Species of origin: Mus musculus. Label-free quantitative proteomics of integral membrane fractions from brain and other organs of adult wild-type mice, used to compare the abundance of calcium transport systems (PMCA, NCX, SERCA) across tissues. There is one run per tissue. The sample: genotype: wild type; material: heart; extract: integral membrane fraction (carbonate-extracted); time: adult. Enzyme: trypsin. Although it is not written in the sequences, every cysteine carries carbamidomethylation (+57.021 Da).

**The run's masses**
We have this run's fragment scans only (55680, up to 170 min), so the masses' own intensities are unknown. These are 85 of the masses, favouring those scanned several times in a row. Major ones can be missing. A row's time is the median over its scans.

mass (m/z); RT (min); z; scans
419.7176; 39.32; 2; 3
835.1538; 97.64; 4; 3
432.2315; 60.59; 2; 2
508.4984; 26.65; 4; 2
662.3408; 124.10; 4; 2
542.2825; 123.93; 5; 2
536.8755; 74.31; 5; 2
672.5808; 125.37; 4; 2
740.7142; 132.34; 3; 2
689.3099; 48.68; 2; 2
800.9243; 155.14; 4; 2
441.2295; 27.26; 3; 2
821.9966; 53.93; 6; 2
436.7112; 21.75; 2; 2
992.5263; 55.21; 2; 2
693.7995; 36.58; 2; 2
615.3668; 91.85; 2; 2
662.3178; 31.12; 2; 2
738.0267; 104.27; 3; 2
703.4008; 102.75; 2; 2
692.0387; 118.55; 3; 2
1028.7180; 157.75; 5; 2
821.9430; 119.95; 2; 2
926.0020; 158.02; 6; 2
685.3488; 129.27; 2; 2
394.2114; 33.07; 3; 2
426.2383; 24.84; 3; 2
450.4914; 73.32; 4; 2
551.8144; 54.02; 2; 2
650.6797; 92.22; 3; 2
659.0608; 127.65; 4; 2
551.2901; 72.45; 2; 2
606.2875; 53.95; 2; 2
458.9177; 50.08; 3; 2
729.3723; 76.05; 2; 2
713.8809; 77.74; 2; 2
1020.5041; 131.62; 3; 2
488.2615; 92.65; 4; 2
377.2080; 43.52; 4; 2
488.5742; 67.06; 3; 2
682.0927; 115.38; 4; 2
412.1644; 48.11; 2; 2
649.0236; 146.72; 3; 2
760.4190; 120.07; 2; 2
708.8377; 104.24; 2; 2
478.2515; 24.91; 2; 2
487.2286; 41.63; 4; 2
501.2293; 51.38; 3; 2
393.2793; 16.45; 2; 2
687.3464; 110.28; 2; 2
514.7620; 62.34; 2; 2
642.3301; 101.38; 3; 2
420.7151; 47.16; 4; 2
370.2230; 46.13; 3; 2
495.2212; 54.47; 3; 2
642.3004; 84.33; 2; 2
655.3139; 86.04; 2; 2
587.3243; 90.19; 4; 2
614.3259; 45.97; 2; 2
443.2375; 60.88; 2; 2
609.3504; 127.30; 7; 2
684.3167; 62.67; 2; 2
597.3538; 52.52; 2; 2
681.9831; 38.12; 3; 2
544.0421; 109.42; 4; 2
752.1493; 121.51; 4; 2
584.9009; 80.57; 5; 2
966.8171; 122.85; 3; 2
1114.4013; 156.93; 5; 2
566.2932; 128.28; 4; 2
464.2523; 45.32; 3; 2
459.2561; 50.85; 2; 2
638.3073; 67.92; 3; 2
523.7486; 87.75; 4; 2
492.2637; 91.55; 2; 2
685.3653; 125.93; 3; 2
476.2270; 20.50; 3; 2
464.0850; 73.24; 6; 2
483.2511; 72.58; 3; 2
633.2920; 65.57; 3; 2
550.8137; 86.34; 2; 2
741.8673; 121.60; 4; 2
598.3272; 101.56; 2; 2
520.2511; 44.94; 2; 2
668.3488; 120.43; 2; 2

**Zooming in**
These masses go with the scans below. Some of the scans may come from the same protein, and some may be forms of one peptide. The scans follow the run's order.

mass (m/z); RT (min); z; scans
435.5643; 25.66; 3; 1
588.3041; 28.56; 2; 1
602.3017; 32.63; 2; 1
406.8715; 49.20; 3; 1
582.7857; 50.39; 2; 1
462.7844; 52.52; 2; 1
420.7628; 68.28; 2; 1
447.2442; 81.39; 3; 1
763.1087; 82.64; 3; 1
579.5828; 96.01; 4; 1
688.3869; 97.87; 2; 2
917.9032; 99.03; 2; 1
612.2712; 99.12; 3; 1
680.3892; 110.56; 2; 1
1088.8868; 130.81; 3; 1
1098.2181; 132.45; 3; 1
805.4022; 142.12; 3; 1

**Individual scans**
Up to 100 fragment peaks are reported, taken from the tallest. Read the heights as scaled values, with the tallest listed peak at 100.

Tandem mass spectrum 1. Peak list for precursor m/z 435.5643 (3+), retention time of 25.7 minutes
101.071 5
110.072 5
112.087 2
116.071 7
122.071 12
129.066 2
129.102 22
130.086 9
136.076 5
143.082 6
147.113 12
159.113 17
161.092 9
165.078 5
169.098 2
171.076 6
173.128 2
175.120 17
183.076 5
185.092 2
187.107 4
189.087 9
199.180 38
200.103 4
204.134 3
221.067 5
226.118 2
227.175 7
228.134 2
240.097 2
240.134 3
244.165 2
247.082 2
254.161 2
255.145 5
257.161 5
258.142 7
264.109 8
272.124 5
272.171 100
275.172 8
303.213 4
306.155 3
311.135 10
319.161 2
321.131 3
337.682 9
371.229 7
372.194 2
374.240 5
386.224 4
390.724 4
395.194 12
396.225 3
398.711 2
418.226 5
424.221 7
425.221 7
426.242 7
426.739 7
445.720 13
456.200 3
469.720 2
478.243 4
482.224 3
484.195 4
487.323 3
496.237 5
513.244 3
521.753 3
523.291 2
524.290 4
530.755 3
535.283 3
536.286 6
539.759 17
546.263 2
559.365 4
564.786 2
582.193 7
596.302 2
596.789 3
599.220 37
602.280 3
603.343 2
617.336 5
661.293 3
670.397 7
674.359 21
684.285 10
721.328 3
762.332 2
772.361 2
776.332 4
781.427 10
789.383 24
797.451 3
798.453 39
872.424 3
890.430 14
Likeliest peptide: IISTTN(deam)GGQERK
Reliability: near certain, 99%
Source protein: Amine oxidase [flavin-containing] B (Maob, Q8BW75)
Marked peaks: imm(Q) at 101.071, imm(R-NH3) at 112.087, y1-H2O at 129.102, y1-NH3 at 130.086, y1 at 147.113, a2 at 199.180, b2 at 227.175, y2 at 303.213, y6++ at 337.682, y7++ at 395.194, y8++ at 445.720, y10-H2O++ at 530.755, y10++ at 539.759, y11++ at 596.302, y5 at 617.336, y6 at 674.359, y7-NH3 at 772.361, y7 at 789.383, y8-H2O at 872.424, y8 at 890.430

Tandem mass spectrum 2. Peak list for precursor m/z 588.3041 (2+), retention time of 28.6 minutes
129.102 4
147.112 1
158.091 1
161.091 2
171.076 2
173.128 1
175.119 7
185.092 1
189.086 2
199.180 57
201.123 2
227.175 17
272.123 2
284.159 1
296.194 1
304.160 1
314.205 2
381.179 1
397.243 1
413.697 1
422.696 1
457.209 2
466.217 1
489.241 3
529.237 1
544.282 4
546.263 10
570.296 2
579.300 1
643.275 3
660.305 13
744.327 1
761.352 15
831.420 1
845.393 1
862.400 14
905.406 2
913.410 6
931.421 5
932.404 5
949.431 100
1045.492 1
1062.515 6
Compared with scan 1, the neutral mass is about 129.08 Da lighter. The peaks in common include scan 1's b2. Moved by the same mass, divided by the ion's charge: that scan's y7 to 660.305 (y6 here), y8 to 761.352 (y7 here), y8++ to 381.179 (y7++ here).
Likeliest peptide: IISTTNGGQER
Reliability: near certain, 99%
Source protein: Amine oxidase [flavin-containing] B (Maob, Q8BW75)
Marked peaks: y1-NH3 at 158.091, internal-ST-CO at 161.091, internal-ST-H2O at 171.076, internal-IS-CO at 173.128, y1 at 175.119, internal-ST at 189.086, a2 at 199.180, internal-IS at 201.123, b2 at 227.175, b3-H2O at 296.194, y2 at 304.160, b3 at 314.205, y7++ at 381.179, b4-H2O at 397.243, y8-H2O++ at 422.696, y9-H2O++ at 466.217, y4 at 489.241, y5-NH3 at 529.237, y5 at 546.263, precursor-H2O++ at 579.300, y6-NH3 at 643.275, y6 at 660.305, y7-NH3 at 744.327, y7 at 761.352, y8 at 862.400, y9-H2O at 931.421, y9-NH3 at 932.404, y9 at 949.431, y10-NH3 at 1045.492, y10 at 1062.515

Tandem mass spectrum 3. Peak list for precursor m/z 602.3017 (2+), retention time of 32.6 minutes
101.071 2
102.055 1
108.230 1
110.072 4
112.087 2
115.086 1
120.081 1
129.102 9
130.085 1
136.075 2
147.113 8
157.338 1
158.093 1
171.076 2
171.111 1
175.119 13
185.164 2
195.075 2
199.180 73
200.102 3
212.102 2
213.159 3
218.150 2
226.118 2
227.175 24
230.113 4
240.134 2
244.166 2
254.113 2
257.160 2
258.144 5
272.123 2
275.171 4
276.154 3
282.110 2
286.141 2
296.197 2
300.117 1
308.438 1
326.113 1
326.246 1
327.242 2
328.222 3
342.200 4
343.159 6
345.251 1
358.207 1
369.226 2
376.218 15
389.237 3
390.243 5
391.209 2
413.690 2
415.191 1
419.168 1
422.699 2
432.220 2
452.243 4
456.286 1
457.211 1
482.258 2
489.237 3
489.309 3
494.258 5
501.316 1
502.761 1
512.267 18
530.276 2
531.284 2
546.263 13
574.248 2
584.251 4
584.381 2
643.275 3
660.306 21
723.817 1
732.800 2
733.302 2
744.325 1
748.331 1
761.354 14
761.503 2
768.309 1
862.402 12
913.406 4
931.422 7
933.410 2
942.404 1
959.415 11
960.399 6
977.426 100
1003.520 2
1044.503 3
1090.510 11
Relative to scan 2, this peptide measures about 28.00 Da heavier. Recurring here: scan 2's b2, y1, y4, y5, y6, y7 and y8. Shifted by that mass: that scan's b3 to 342.200, y9 to 977.426, y10 to 1090.510.
Likeliest peptide: IIS(fo)TTNGGQER
Reliability: very likely, 90%
Source protein: Amine oxidase [flavin-containing] B (Maob, Q8BW75)
Marked peaks: imm(Q) at 101.071, imm(E) at 102.055, imm(R-NH3) at 112.087, y1-NH3 at 158.093, y1 at 175.119, a2 at 199.180, b2 at 227.175, b3 at 342.200, y3-NH3 at 415.191, y8-H2O++ at 422.699, y3 at 432.220, y4 at 489.237, y5 at 546.263, y6-NH3 at 643.275, y6 at 660.306, y7-NH3 at 744.325, y7 at 761.354, y8 at 862.402, y9-H2O at 959.415, y9-NH3 at 960.399, y9 at 977.426, y10 at 1090.510

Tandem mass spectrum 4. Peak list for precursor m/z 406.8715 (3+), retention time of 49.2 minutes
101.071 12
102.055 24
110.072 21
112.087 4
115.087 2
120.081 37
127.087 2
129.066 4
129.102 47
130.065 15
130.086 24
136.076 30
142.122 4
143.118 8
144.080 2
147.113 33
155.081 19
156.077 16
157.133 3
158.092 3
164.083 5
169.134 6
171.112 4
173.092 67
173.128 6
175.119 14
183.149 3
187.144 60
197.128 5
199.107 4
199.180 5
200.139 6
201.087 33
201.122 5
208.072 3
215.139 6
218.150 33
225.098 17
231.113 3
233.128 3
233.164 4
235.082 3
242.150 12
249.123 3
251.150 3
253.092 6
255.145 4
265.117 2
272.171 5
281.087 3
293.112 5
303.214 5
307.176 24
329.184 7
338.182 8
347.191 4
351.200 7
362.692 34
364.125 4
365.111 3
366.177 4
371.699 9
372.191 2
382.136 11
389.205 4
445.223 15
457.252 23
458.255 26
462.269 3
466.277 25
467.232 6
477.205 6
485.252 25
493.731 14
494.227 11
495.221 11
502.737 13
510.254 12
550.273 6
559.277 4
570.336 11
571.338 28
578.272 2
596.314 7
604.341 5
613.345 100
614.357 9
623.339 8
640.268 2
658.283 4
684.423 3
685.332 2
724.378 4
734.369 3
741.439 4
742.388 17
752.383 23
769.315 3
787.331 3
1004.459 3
Likeliest peptide: TLN(deam)HEIYEAK
Reliability: near certain, 99%
Source protein: Amine oxidase [flavin-containing] B (Maob, Q8BW75)
Marked peaks: imm(E) at 102.055, imm(H) at 110.072, y1-H2O at 129.102, y1-NH3 at 130.086, imm(Y) at 136.076, y1 at 147.113, a2 at 187.144, b2-H2O at 197.128, y2-H2O at 200.139, y2-NH3 at 201.122, b2 at 215.139, y2 at 218.150, y3-H2O at 329.184, y3 at 347.191, internal-N(deam)HE-H2O at 364.125, internal-LN(deam)H at 366.177, internal-N(deam)HE at 382.136, y7++ at 445.223, y8-H2O++ at 493.731, y8-NH3++ at 494.227, internal-LN(deam)HE at 495.221, y8++ at 502.737, y4 at 510.254, y9-H2O++ at 550.273, y9++ at 559.277, y5 at 623.339, y6-H2O at 734.369, y6 at 752.383, y8 at 1004.459

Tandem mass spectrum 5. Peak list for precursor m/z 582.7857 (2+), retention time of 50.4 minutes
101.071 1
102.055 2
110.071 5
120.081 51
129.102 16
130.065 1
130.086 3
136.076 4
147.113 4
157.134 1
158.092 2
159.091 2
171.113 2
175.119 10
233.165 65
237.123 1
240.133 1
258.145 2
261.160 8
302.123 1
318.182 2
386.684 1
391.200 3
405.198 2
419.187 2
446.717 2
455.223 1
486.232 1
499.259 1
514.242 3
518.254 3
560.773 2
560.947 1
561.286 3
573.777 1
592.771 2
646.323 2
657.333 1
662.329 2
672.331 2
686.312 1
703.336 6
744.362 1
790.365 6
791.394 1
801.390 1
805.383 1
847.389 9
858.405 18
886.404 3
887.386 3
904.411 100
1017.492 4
Likeliest peptide: FIGGSGQVS(fo)ER
Reliability: very likely, 85%
Source protein: Amine oxidase [flavin-containing] B (Maob, Q8BW75)
Marked peaks: imm(Q) at 101.071, imm(E) at 102.055, imm(F) at 120.081, y1-NH3 at 158.092, internal-IG at 171.113, y1 at 175.119, a2 at 233.165, b2 at 261.160, b3 at 318.182, y7-H2O++ at 386.684, y3 at 419.187, y4 at 518.254, precursor-H2O++ at 573.777, y6-NH3 at 686.312, y6 at 703.336, y7 at 790.365, y8 at 847.389, y9-H2O at 886.404, y9-NH3 at 887.386, y9 at 904.411, y10 at 1017.492

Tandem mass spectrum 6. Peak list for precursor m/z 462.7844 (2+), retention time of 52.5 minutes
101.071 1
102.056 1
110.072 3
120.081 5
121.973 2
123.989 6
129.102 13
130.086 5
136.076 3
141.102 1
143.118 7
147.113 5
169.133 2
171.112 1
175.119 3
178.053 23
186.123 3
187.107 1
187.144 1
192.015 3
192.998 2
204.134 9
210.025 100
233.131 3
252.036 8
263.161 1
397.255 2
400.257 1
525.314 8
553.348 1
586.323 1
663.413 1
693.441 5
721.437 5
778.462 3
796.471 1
Likeliest peptide: (fo)-VLRQPVGK
Reliability: very likely, 85%
Source protein: Amine oxidase [flavin-containing] B (Maob, Q8BW75)
Marked peaks: imm(Q) at 101.071, y1-H2O at 129.102, y1-NH3 at 130.086, y1 at 147.113, y2-H2O at 186.123, y2-NH3 at 187.107, y2 at 204.134, b4++ at 263.161, b3 at 397.255, y4 at 400.257, b4 at 525.314, a6 at 693.441, b6 at 721.437, b7 at 778.462

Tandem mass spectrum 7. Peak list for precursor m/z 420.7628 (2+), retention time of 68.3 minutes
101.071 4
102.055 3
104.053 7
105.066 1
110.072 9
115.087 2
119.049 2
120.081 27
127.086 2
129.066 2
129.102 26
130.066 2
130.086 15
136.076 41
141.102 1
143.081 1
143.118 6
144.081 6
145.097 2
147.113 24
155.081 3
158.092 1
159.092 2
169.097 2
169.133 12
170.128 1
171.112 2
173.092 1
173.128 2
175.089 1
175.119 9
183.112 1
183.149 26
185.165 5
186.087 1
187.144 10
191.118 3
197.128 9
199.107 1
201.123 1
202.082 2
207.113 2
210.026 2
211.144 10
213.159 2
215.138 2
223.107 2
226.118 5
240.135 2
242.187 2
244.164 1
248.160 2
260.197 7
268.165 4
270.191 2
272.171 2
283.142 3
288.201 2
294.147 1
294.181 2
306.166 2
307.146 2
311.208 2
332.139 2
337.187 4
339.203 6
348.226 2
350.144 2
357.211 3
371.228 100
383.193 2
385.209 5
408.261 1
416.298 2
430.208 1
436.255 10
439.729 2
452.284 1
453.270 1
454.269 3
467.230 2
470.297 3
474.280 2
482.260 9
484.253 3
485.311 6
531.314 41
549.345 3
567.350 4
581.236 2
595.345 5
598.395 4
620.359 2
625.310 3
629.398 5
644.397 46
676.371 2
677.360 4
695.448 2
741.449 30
Likeliest peptide: VPLGS(fo)VIK
Reliability: likely, 80%
Source protein: Amine oxidase [flavin-containing] B (Maob, Q8BW75), if the peptide is right
Marked peaks: y1-H2O at 129.102, y1-NH3 at 130.086, internal-LG-CO at 143.118, y1 at 147.113, a2 at 169.133, internal-LG at 171.112, internal-PL-CO at 183.149, internal-VI-CO at 185.165, b2 at 197.128, internal-PL at 211.144, internal-VI at 213.159, y2-H2O at 242.187, y2 at 260.197, internal-PLG at 268.165, y7++ at 371.228, internal-PLGS(fo) at 383.193, internal-LGS(fo)V at 385.209, a5 at 454.269, b5 at 482.260, y5 at 531.314, internal-PLGS(fo)VI at 595.345, y6 at 644.397, y7 at 741.449

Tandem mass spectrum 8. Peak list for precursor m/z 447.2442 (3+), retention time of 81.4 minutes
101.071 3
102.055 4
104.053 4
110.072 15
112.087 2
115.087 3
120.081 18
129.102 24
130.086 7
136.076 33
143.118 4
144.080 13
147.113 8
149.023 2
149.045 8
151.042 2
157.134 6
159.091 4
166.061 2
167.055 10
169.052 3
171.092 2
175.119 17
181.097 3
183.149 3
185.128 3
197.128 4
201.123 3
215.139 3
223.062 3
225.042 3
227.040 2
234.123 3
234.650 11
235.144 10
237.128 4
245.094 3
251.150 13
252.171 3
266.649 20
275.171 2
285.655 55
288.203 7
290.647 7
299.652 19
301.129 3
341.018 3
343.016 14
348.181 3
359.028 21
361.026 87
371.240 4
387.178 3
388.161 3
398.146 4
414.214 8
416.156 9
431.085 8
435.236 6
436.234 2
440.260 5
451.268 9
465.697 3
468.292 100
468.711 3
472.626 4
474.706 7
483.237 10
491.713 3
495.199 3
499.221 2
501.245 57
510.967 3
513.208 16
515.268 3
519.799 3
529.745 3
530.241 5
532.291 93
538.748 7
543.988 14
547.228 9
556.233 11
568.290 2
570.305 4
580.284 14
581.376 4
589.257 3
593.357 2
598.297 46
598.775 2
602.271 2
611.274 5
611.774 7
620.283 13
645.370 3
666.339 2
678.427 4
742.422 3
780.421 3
Likeliest peptide: IHYSPPLPM(ox)LR
Reliability: near certain, 99%
Source protein: Amine oxidase [flavin-containing] B (Maob, Q8BW75)
Marked peaks: imm(M) at 104.053, imm(H) at 110.072, imm(R-NH3) at 112.087, imm(Y) at 136.076, y1 at 175.119, y4-CH4SO++ at 234.650, b2 at 251.150, y4++ at 266.649, y2 at 288.203, b5-H2O++ at 290.647, b5++ at 299.652, b6++ at 348.181, y3-CH4SO at 371.240, internal-HYS at 388.161, b3 at 414.214, y3 at 435.236, y4-CH4SO at 468.292, b4-H2O at 483.237, b4 at 501.245, y4-NH3 at 515.268, y4 at 532.291, a5 at 570.305, b5-H2O at 580.284, y5-CH4SO at 581.376, b5 at 598.297, y5 at 645.370, y6-CH4SO at 678.427, y6 at 742.422

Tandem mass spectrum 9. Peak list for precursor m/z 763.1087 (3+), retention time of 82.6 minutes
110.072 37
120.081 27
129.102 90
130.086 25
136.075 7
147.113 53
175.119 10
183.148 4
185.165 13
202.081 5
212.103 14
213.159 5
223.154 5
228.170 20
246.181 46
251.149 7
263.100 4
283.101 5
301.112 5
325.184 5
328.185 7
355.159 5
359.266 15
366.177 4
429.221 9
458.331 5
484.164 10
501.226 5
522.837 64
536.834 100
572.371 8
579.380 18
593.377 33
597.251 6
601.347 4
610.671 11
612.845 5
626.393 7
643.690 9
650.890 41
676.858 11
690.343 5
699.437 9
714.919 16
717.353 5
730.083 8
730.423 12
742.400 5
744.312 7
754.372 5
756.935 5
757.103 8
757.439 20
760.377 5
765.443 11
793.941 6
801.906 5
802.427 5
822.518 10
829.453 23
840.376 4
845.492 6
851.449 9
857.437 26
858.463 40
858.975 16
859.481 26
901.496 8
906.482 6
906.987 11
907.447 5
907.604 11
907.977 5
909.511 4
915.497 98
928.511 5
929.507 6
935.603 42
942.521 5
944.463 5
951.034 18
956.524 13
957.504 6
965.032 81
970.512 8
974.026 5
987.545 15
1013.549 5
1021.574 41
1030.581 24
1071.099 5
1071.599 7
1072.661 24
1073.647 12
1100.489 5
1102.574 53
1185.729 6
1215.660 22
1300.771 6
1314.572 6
Likeliest peptide: VKLERPVIHIDQTGENVIVK
Reliability: near certain, 99%
Source protein: Amine oxidase [flavin-containing] B (Maob, Q8BW75)
Marked peaks: imm(H) at 110.072, y1-H2O at 129.102, y1-NH3 at 130.086, y1 at 147.113, internal-VI-CO at 185.165, internal-VI at 213.159, internal-IH-CO at 223.154, b2 at 228.170, y2 at 246.181, internal-IH at 251.149, internal-GEN-H2O at 283.101, internal-GEN at 301.112, y3 at 359.266, internal-HID at 366.177, y4 at 458.331, b9++ at 536.834, y5 at 572.371, b10++ at 593.377, b5 at 626.393, b11++ at 650.890, y12++ at 676.858, b12++ at 714.919, y19+++ at 730.083, y19+++ 13C at 730.423, b13-NH3++ at 756.935, precursor-H2O+++ at 757.103, precursor-NH3+++ at 757.439, b13++ at 765.443, b7 at 822.518, y8 at 859.481, b16-H2O++ at 906.482, b16-NH3++ at 906.987, a8 at 907.604, y16++ at 909.511, b16++ at 915.497, b8 at 935.603, b17-NH3++ at 956.524, b17++ at 965.032, y9-NH3 at 970.512, y17++ at 974.026, y9 at 987.545, b18++ at 1021.574, y18++ at 1030.581, b19++ at 1071.099, b19++ 13C at 1071.599, b9 at 1072.661, y10 at 1102.574, y11 at 1215.660, b11 at 1300.771

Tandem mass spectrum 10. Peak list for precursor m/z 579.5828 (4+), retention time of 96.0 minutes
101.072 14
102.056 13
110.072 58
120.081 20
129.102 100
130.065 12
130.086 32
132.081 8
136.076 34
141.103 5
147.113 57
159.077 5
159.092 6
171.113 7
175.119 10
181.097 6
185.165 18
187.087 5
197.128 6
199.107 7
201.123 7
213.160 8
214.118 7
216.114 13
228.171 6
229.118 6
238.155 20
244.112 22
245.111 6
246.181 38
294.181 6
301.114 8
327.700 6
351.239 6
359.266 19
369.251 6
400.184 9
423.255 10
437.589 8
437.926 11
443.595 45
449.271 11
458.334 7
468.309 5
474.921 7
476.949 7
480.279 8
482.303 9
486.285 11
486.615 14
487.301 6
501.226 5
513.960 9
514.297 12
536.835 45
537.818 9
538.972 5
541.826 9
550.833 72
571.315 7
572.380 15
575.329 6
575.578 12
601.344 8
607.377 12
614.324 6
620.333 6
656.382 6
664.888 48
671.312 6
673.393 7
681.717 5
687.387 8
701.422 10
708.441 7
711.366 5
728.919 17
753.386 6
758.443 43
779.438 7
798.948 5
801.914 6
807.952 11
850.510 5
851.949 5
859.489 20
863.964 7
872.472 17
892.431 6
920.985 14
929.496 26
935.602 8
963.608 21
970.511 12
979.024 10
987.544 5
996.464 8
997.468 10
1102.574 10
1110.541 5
Against scan 9, the neutral mass is about 28.00 Da heavier. The peaks in common include scan 9's y1, y2, y3, y4, y5, y8, y9 and y10. Shifted by that mass, divided by the ion's charge: that scan's b7 to 850.510, b8 to 963.608, b9++ to 550.833, b10++ to 607.377, b11++ to 664.888.
Likeliest peptide: (fo)-VKLERPVIHIDQTGENVIVK
Reliability: likely, 80%
Also possible: VK(fo)LERPVIHIDQTGENVIVK (long shot, 5%)
Source protein: Amine oxidase [flavin-containing] B (Maob, Q8BW75)
Marked peaks, taking the likeliest candidate: imm(Q) at 101.072, imm(E) at 102.056, imm(H) at 110.072, y1-H2O at 129.102, y1-NH3 at 130.086, y1 at 147.113, internal-TG at 159.077, internal-VI-CO at 185.165, internal-PV at 197.128, internal-ID-CO at 201.123, internal-VI at 213.160, internal-NV at 214.118, a2 at 228.171, internal-ID at 229.118, b2-H2O at 238.155, y2 at 246.181, internal-GEN at 301.114, b5++ at 327.700, b3-H2O at 351.239, y3 at 359.266, b3 at 369.251, internal-GENV at 400.184, b11+++ at 443.595, y4 at 458.334, b4-H2O at 480.279, b8++ at 482.303, b12+++ at 486.285, b12+++ 13C at 486.615, b14+++ at 538.972, b9-H2O++ at 541.826, b9++ at 550.833, y5 at 572.380, precursor-NH3++++ at 575.329, precursor-NH3++++ 13C at 575.578, b10++ at 607.377, b11-NH3++ at 656.382, b11++ at 664.888, y18+++ at 687.387, y6 at 701.422, b12++ at 728.919, y7 at 758.443, b13++ at 779.438, b14-H2O++ at 798.948, b14++ at 807.952, b7 at 850.510, y8 at 859.489, b15-NH3++ at 863.964, b15++ at 872.472, b16-NH3++ at 920.985, b16++ at 929.496, a8 at 935.602, b8 at 963.608, b17++ at 979.024, y9 at 987.544, y10 at 1102.574

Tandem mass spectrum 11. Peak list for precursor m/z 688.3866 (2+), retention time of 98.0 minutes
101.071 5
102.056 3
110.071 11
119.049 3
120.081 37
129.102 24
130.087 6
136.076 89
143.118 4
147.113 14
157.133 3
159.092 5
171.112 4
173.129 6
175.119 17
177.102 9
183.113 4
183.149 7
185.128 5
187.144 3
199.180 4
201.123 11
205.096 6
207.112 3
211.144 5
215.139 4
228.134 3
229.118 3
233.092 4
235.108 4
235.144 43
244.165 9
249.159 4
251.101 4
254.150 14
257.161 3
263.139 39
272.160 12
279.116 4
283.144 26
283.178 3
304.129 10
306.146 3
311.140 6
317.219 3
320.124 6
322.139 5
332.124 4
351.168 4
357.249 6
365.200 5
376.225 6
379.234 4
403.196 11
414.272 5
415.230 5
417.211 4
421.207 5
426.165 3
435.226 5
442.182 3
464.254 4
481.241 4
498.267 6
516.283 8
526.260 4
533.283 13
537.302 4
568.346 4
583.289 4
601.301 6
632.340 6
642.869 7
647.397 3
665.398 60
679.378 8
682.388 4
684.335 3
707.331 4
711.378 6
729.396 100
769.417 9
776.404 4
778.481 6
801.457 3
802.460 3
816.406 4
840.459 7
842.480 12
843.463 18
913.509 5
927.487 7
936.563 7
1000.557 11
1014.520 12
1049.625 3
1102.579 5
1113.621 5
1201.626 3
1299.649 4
Likeliest peptide: YVISAIPPALGM(ox)K
Reliability: near certain, 99%
Source protein: Amine oxidase [flavin-containing] B (Maob, Q8BW75)
Marked peaks: y1-H2O at 129.102, y1-NH3 at 130.087, imm(Y) at 136.076, y1 at 147.113, a2 at 235.144, internal-ISA-H2O at 254.150, b2 at 263.139, internal-ISA at 272.160, y3 at 351.168, y7++ at 365.200, b3 at 376.225, internal-AIPP at 379.234, y4 at 464.254, b5-H2O at 516.283, y6-CH4SO at 568.346, internal-PPALGM(ox) at 583.289, y6 at 632.340, y7-CH4SO at 665.398, precursor-H2O++ at 679.378, y7 at 729.396, y8-CH4SO at 778.481, y8 at 842.480, y9 at 913.509, y10 at 1000.557, y11 at 1113.621

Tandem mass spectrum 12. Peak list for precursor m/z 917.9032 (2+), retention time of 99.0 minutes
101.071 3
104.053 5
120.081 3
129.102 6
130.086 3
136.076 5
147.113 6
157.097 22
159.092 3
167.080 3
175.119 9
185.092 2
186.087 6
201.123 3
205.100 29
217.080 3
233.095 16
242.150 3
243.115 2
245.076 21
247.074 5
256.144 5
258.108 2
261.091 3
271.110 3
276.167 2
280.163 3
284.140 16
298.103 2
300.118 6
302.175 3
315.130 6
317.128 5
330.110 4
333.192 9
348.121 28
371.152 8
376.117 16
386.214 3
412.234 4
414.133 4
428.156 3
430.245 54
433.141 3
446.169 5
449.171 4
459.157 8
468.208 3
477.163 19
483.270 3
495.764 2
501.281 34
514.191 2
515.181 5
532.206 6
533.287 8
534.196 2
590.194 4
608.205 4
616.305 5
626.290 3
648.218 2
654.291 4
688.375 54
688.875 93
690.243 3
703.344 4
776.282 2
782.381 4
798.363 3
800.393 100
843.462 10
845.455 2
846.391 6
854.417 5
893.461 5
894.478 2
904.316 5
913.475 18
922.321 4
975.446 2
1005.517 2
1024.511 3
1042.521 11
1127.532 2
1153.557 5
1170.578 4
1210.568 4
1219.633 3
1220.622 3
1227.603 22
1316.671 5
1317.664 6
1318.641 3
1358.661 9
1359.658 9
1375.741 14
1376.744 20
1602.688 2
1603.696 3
Likeliest peptide: TMDEMGQEIPSDAPWK
Reliability: near certain, 99%
Source protein: Amine oxidase [flavin-containing] B (Maob, Q8BW75)
Marked peaks: imm(Q) at 101.071, imm(M) at 104.053, y1-H2O at 129.102, y1-NH3 at 130.086, y1 at 147.113, internal-PS-CO at 157.097, imm(W) at 159.092, internal-PS-H2O at 167.080, internal-PS at 185.092, internal-GQ at 186.087, a2 at 205.100, internal-DE-CO at 217.080, b2 at 233.095, internal-DE at 245.076, internal-MD at 247.074, internal-PW-CO at 256.144, internal-QE at 258.108, internal-EM at 261.091, internal-PW at 284.140, internal-PSD at 300.118, internal-GQE at 315.130, internal-MGQ at 317.128, b3-H2O at 330.110, y2 at 333.192, b3 at 348.121, internal-MDE at 376.117, y3-H2O at 412.234, y3 at 430.245, internal-DEMG at 433.141, internal-EMGQ at 446.169, a4 at 449.171, b4-H2O at 459.157, internal-PSDAP at 468.208, b4 at 477.163, y4-H2O at 483.270, y4 at 501.281, b5-H2O at 590.194, b5 at 608.205, y5 at 616.305, internal-PSDAPW at 654.291, y6 at 703.344, y7-H2O at 782.381, y7 at 800.393, b8-H2O at 904.316, y8 at 913.475, b8 at 922.321, y9-H2O at 1024.511, y9 at 1042.521, y10-NH3 at 1153.557, y10 at 1170.578, y11-NH3 at 1210.568, y11 at 1227.603

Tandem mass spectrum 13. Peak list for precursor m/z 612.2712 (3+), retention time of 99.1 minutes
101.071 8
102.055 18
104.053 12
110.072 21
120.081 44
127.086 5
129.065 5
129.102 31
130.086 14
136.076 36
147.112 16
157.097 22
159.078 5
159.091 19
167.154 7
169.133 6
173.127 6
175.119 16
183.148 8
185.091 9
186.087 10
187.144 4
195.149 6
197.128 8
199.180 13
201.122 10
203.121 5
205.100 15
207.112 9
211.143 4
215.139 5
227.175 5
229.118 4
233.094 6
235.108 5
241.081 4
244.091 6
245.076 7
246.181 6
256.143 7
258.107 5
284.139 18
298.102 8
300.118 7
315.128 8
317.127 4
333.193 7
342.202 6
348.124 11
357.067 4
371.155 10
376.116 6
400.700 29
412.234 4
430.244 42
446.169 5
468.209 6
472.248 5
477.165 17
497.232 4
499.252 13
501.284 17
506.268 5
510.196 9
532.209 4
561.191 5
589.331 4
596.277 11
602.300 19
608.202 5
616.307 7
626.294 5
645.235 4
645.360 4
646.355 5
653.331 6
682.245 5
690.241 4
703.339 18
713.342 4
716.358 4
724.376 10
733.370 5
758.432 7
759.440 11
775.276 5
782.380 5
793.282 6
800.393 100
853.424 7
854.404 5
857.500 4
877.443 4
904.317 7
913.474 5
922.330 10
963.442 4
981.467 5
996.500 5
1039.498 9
Same neutral mass as scan 12, in a different charge state and at about the same time. Shared peaks include scan 12's y1, y2, y3, y4, y5, y6, y7 and y8.
Likeliest peptide: TMDEMGQEIPSDAPWK
Reliability: near certain, 99%
Source protein: Amine oxidase [flavin-containing] B (Maob, Q8BW75)
Marked peaks: imm(Q) at 101.071, imm(E) at 102.055, imm(M) at 104.053, y1-H2O at 129.102, y1-NH3 at 130.086, y1 at 147.112, imm(W) at 159.091, a2 at 205.100, y3-NH3++ at 207.112, b2 at 233.094, internal-PSD at 300.118, internal-GQE at 315.128, internal-MGQ at 317.127, y2 at 333.193, b3 at 348.124, internal-PSDA at 371.155, internal-MDE at 376.116, y7++ at 400.700, y3-H2O at 412.234, y3 at 430.244, internal-EMGQ at 446.169, internal-PSDAP at 468.209, b4 at 477.165, y4 at 501.284, b5 at 608.202, y5 at 616.307, y6 at 703.339, b7-H2O at 775.276, y7-H2O at 782.380, b7 at 793.282, y7 at 800.393, b8-H2O at 904.317, y8 at 913.474, b8 at 922.330

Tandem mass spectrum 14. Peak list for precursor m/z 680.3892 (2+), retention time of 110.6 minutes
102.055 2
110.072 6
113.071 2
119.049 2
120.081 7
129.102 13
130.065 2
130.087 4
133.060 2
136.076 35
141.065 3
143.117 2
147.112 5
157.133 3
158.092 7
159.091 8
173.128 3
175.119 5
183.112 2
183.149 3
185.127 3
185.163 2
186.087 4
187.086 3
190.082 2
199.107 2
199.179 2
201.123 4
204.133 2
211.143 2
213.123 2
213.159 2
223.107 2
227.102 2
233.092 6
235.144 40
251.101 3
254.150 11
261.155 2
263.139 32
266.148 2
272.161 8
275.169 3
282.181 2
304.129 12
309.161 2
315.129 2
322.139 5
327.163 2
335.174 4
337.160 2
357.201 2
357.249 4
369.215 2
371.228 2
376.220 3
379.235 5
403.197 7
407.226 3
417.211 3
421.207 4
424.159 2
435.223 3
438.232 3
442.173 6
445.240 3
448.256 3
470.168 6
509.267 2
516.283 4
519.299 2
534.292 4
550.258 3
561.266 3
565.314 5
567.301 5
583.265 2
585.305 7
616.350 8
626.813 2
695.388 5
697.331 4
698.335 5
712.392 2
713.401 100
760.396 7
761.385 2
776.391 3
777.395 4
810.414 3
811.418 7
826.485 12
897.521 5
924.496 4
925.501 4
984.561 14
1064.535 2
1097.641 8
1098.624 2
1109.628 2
Compared with scan 11, this peptide measures about 15.99 Da lighter. Recurring here: scan 11's b2, b3 and y1. Shifted by that mass, divided by the ion's charge: scan 11's y3 to 335.174, y4 to 448.256, y6 to 616.350, y7 to 713.401, y7++ to 357.201.
Likeliest peptide: YVISAIPPALGMK
Reliability: near certain, 99%
Source protein: Amine oxidase [flavin-containing] B (Maob, Q8BW75)
Marked peaks: y1-H2O at 129.102, y1-NH3 at 130.087, imm(Y) at 136.076, y1 at 147.112, internal-AI-CO at 157.133, internal-IS-CO at 173.128, internal-IS-H2O at 183.112, internal-IP-CO at 183.149, internal-AI at 185.127, internal-VI-CO at 185.163, internal-IS at 201.123, internal-IP at 211.143, internal-VI at 213.159, a2 at 235.144, internal-ISA-H2O at 254.150, b2 at 263.139, internal-PPA at 266.148, internal-ISA at 272.161, internal-AIP at 282.181, y3 at 335.174, y7++ at 357.201, internal-SAIP at 369.215, internal-VISA at 371.228, b3 at 376.220, internal-AIPP at 379.235, b4-H2O at 445.240, y4 at 448.256, b5-H2O at 516.283, y5 at 519.299, b5 at 534.292, y6 at 616.350, y7 at 713.401, y8 at 826.485, y9 at 897.521, y10 at 984.561, y11 at 1097.641
Looks chimeric with: YSALIIGMAYGAK, 2+, precursor 679.36. Ions: b2 at 251.101, y3 at 275.169, b3 at 322.139, b4 at 435.223, y4 at 438.232, y7 at 697.331, y8 at 810.414

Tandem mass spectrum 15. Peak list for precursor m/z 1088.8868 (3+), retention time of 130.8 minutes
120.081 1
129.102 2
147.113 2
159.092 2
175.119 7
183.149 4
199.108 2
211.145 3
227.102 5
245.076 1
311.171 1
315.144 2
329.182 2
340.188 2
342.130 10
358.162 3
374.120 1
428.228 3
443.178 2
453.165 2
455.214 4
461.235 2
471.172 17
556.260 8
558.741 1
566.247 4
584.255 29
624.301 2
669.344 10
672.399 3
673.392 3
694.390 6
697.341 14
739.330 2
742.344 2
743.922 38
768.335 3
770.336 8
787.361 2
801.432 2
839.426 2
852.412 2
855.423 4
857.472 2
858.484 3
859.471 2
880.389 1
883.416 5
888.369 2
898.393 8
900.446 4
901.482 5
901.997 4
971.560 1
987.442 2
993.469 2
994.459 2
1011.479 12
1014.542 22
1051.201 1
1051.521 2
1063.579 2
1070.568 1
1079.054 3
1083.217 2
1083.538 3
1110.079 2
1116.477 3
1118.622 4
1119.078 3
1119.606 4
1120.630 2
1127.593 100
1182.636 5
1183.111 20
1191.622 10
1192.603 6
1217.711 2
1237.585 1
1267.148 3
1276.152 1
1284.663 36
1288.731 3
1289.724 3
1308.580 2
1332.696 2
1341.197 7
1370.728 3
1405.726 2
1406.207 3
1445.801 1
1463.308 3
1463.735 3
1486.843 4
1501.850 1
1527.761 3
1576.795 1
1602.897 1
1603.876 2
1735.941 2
Likeliest peptide: IPEDEIWQPEPESLDVPARPITSTFLER
Reliability: near certain, 98%
Source protein: Amine oxidase [flavin-containing] B (Maob, Q8BW75)
Marked peaks: imm(F) at 120.081, imm(W) at 159.092, y1 at 175.119, a2 at 183.149, internal-PE-CO at 199.108, b2 at 211.145, internal-PE at 227.102, internal-ED at 245.076, internal-WQ at 315.144, b3 at 340.188, internal-PED at 342.130, internal-DEI at 358.162, internal-EDE at 374.120, internal-IWQ at 428.228, internal-EPES at 443.178, b4 at 455.214, internal-PEDE at 471.172, a5 at 556.260, b5-H2O at 566.247, b5 at 584.255, a6 at 669.344, y12++ at 694.390, b6 at 697.341, y13++ at 743.922, internal-PEDEIW at 770.336, y14++ at 801.432, a7 at 855.423, b7 at 883.416, y16++ at 901.482, b8-H2O at 993.469, b8-NH3 at 994.459, b8 at 1011.479, y18++ at 1014.542, y9 at 1063.579, y19++ at 1079.054, precursor-NH3+++ at 1083.217, y20-NH3++ at 1119.078, y20++ at 1127.593, y21-NH3++ at 1183.111, y21++ at 1191.622, b10 at 1237.585, y22-NH3++ at 1276.152, y22++ at 1284.663, y23-NH3++ at 1332.696, y23++ at 1341.197, y12-NH3 at 1370.728, y24++ at 1405.726, y13 at 1486.843, y26++ at 1527.761

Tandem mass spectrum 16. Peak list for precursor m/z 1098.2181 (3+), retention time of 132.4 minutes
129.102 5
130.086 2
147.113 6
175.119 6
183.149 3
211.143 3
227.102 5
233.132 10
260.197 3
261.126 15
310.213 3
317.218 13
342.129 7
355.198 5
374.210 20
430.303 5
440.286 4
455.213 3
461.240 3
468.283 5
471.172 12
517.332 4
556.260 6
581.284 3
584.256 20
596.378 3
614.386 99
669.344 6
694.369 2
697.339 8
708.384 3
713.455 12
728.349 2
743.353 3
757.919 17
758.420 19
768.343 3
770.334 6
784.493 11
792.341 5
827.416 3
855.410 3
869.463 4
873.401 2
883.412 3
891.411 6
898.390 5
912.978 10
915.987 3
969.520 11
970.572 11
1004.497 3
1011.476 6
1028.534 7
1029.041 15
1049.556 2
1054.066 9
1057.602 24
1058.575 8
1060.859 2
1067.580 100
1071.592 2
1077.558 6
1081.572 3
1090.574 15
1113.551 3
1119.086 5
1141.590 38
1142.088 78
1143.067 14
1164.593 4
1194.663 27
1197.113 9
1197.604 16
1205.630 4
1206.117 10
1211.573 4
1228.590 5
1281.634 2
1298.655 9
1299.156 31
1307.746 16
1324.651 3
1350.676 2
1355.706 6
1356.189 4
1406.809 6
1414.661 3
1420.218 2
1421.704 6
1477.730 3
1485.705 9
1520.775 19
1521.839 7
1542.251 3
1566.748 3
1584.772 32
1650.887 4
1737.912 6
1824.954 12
Likeliest peptide: IPEDEIWQPEPESLDVPARPITS(fo)TFLER
Reliability: long shot, 15%
Also possible: IPEDEIWQPEPESLDVPARPITST(fo)FLER (long shot, 10%); IPEDEIWQPEPESLDVPARPIT(fo)STFLER (long shot, 10%)
Source protein: Amine oxidase [flavin-containing] B (Maob, Q8BW75), if the peptide is right
Marked peaks, taking the likeliest candidate: y1 at 175.119, a2 at 183.149, b2 at 211.143, b4 at 455.213, a5 at 556.260, b5 at 584.256, a6 at 669.344, b6 at 697.339, y12++ at 708.384, y13++ at 757.919, y13++ 13C at 758.420, b7 at 883.412, b8 at 1011.476, y18++ at 1028.534, y18++ 13C at 1029.041, y20++ at 1141.590, y20++ 13C at 1142.088, b21-H2O++ at 1197.604, y22++ at 1298.655

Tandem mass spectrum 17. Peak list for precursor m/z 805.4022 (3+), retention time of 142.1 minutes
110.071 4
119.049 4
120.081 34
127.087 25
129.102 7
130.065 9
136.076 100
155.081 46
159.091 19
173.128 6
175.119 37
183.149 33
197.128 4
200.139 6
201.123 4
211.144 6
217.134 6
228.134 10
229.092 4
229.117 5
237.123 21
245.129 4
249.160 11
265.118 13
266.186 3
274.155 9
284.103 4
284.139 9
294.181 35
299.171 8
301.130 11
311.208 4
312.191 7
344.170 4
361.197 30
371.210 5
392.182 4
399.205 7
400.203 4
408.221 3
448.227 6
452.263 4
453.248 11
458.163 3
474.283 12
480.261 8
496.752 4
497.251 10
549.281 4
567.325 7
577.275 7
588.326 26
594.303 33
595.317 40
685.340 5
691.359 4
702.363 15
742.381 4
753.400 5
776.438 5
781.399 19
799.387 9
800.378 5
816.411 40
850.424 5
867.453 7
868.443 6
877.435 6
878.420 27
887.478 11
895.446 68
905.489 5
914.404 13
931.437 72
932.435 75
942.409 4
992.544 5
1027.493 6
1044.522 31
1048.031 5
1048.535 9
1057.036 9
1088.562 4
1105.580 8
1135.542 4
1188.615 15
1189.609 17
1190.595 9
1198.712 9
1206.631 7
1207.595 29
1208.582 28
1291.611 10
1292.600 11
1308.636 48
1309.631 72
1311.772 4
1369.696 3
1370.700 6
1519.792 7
Likeliest peptide: unidentified

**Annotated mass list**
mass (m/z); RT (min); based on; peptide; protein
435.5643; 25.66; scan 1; IISTTN(deam)GGQERK; Maob
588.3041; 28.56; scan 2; IISTTNGGQER; Maob
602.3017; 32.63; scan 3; IIS(fo)TTNGGQER; Maob
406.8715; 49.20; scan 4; TLN(deam)HEIYEAK; Maob
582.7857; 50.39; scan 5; FIGGSGQVS(fo)ER; Maob
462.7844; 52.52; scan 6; (fo)-VLRQPVGK; Maob
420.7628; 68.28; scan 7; VPLGS(fo)VIK (uncertain); Maob, if the peptide is right
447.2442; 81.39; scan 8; IHYSPPLPM(ox)LR; Maob
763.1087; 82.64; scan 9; VKLERPVIHIDQTGENVIVK; Maob
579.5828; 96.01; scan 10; (fo)-VKLERPVIHIDQTGENVIVK (site uncertain); Maob
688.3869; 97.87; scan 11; YVISAIPPALGM(ox)K; Maob
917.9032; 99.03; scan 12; TMDEMGQEIPSDAPWK; Maob
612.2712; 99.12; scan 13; TMDEMGQEIPSDAPWK; Maob
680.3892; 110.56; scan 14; YVISAIPPALGMK; Maob
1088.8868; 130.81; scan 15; IPEDEIWQPEPESLDVPARPITSTFLER; Maob
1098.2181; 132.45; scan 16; IPEDEIWQPEPESLDVPARPITS(fo)TFLER (only a guess); Maob, if the peptide is right
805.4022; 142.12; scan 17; no label; -

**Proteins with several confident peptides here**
- Scans 1, 2, 3, 4, 5, 6, 8, 9, 10, 11, 12, 13, 14 and 15: 10 peptides of Amine oxidase [flavin-containing] B (Maob, Q8BW75). These scans cover residues 121-136, 198-220, 229-282, 413-420 and 457-484 of its 520 residues. Scans 7 and 16 may belong here too.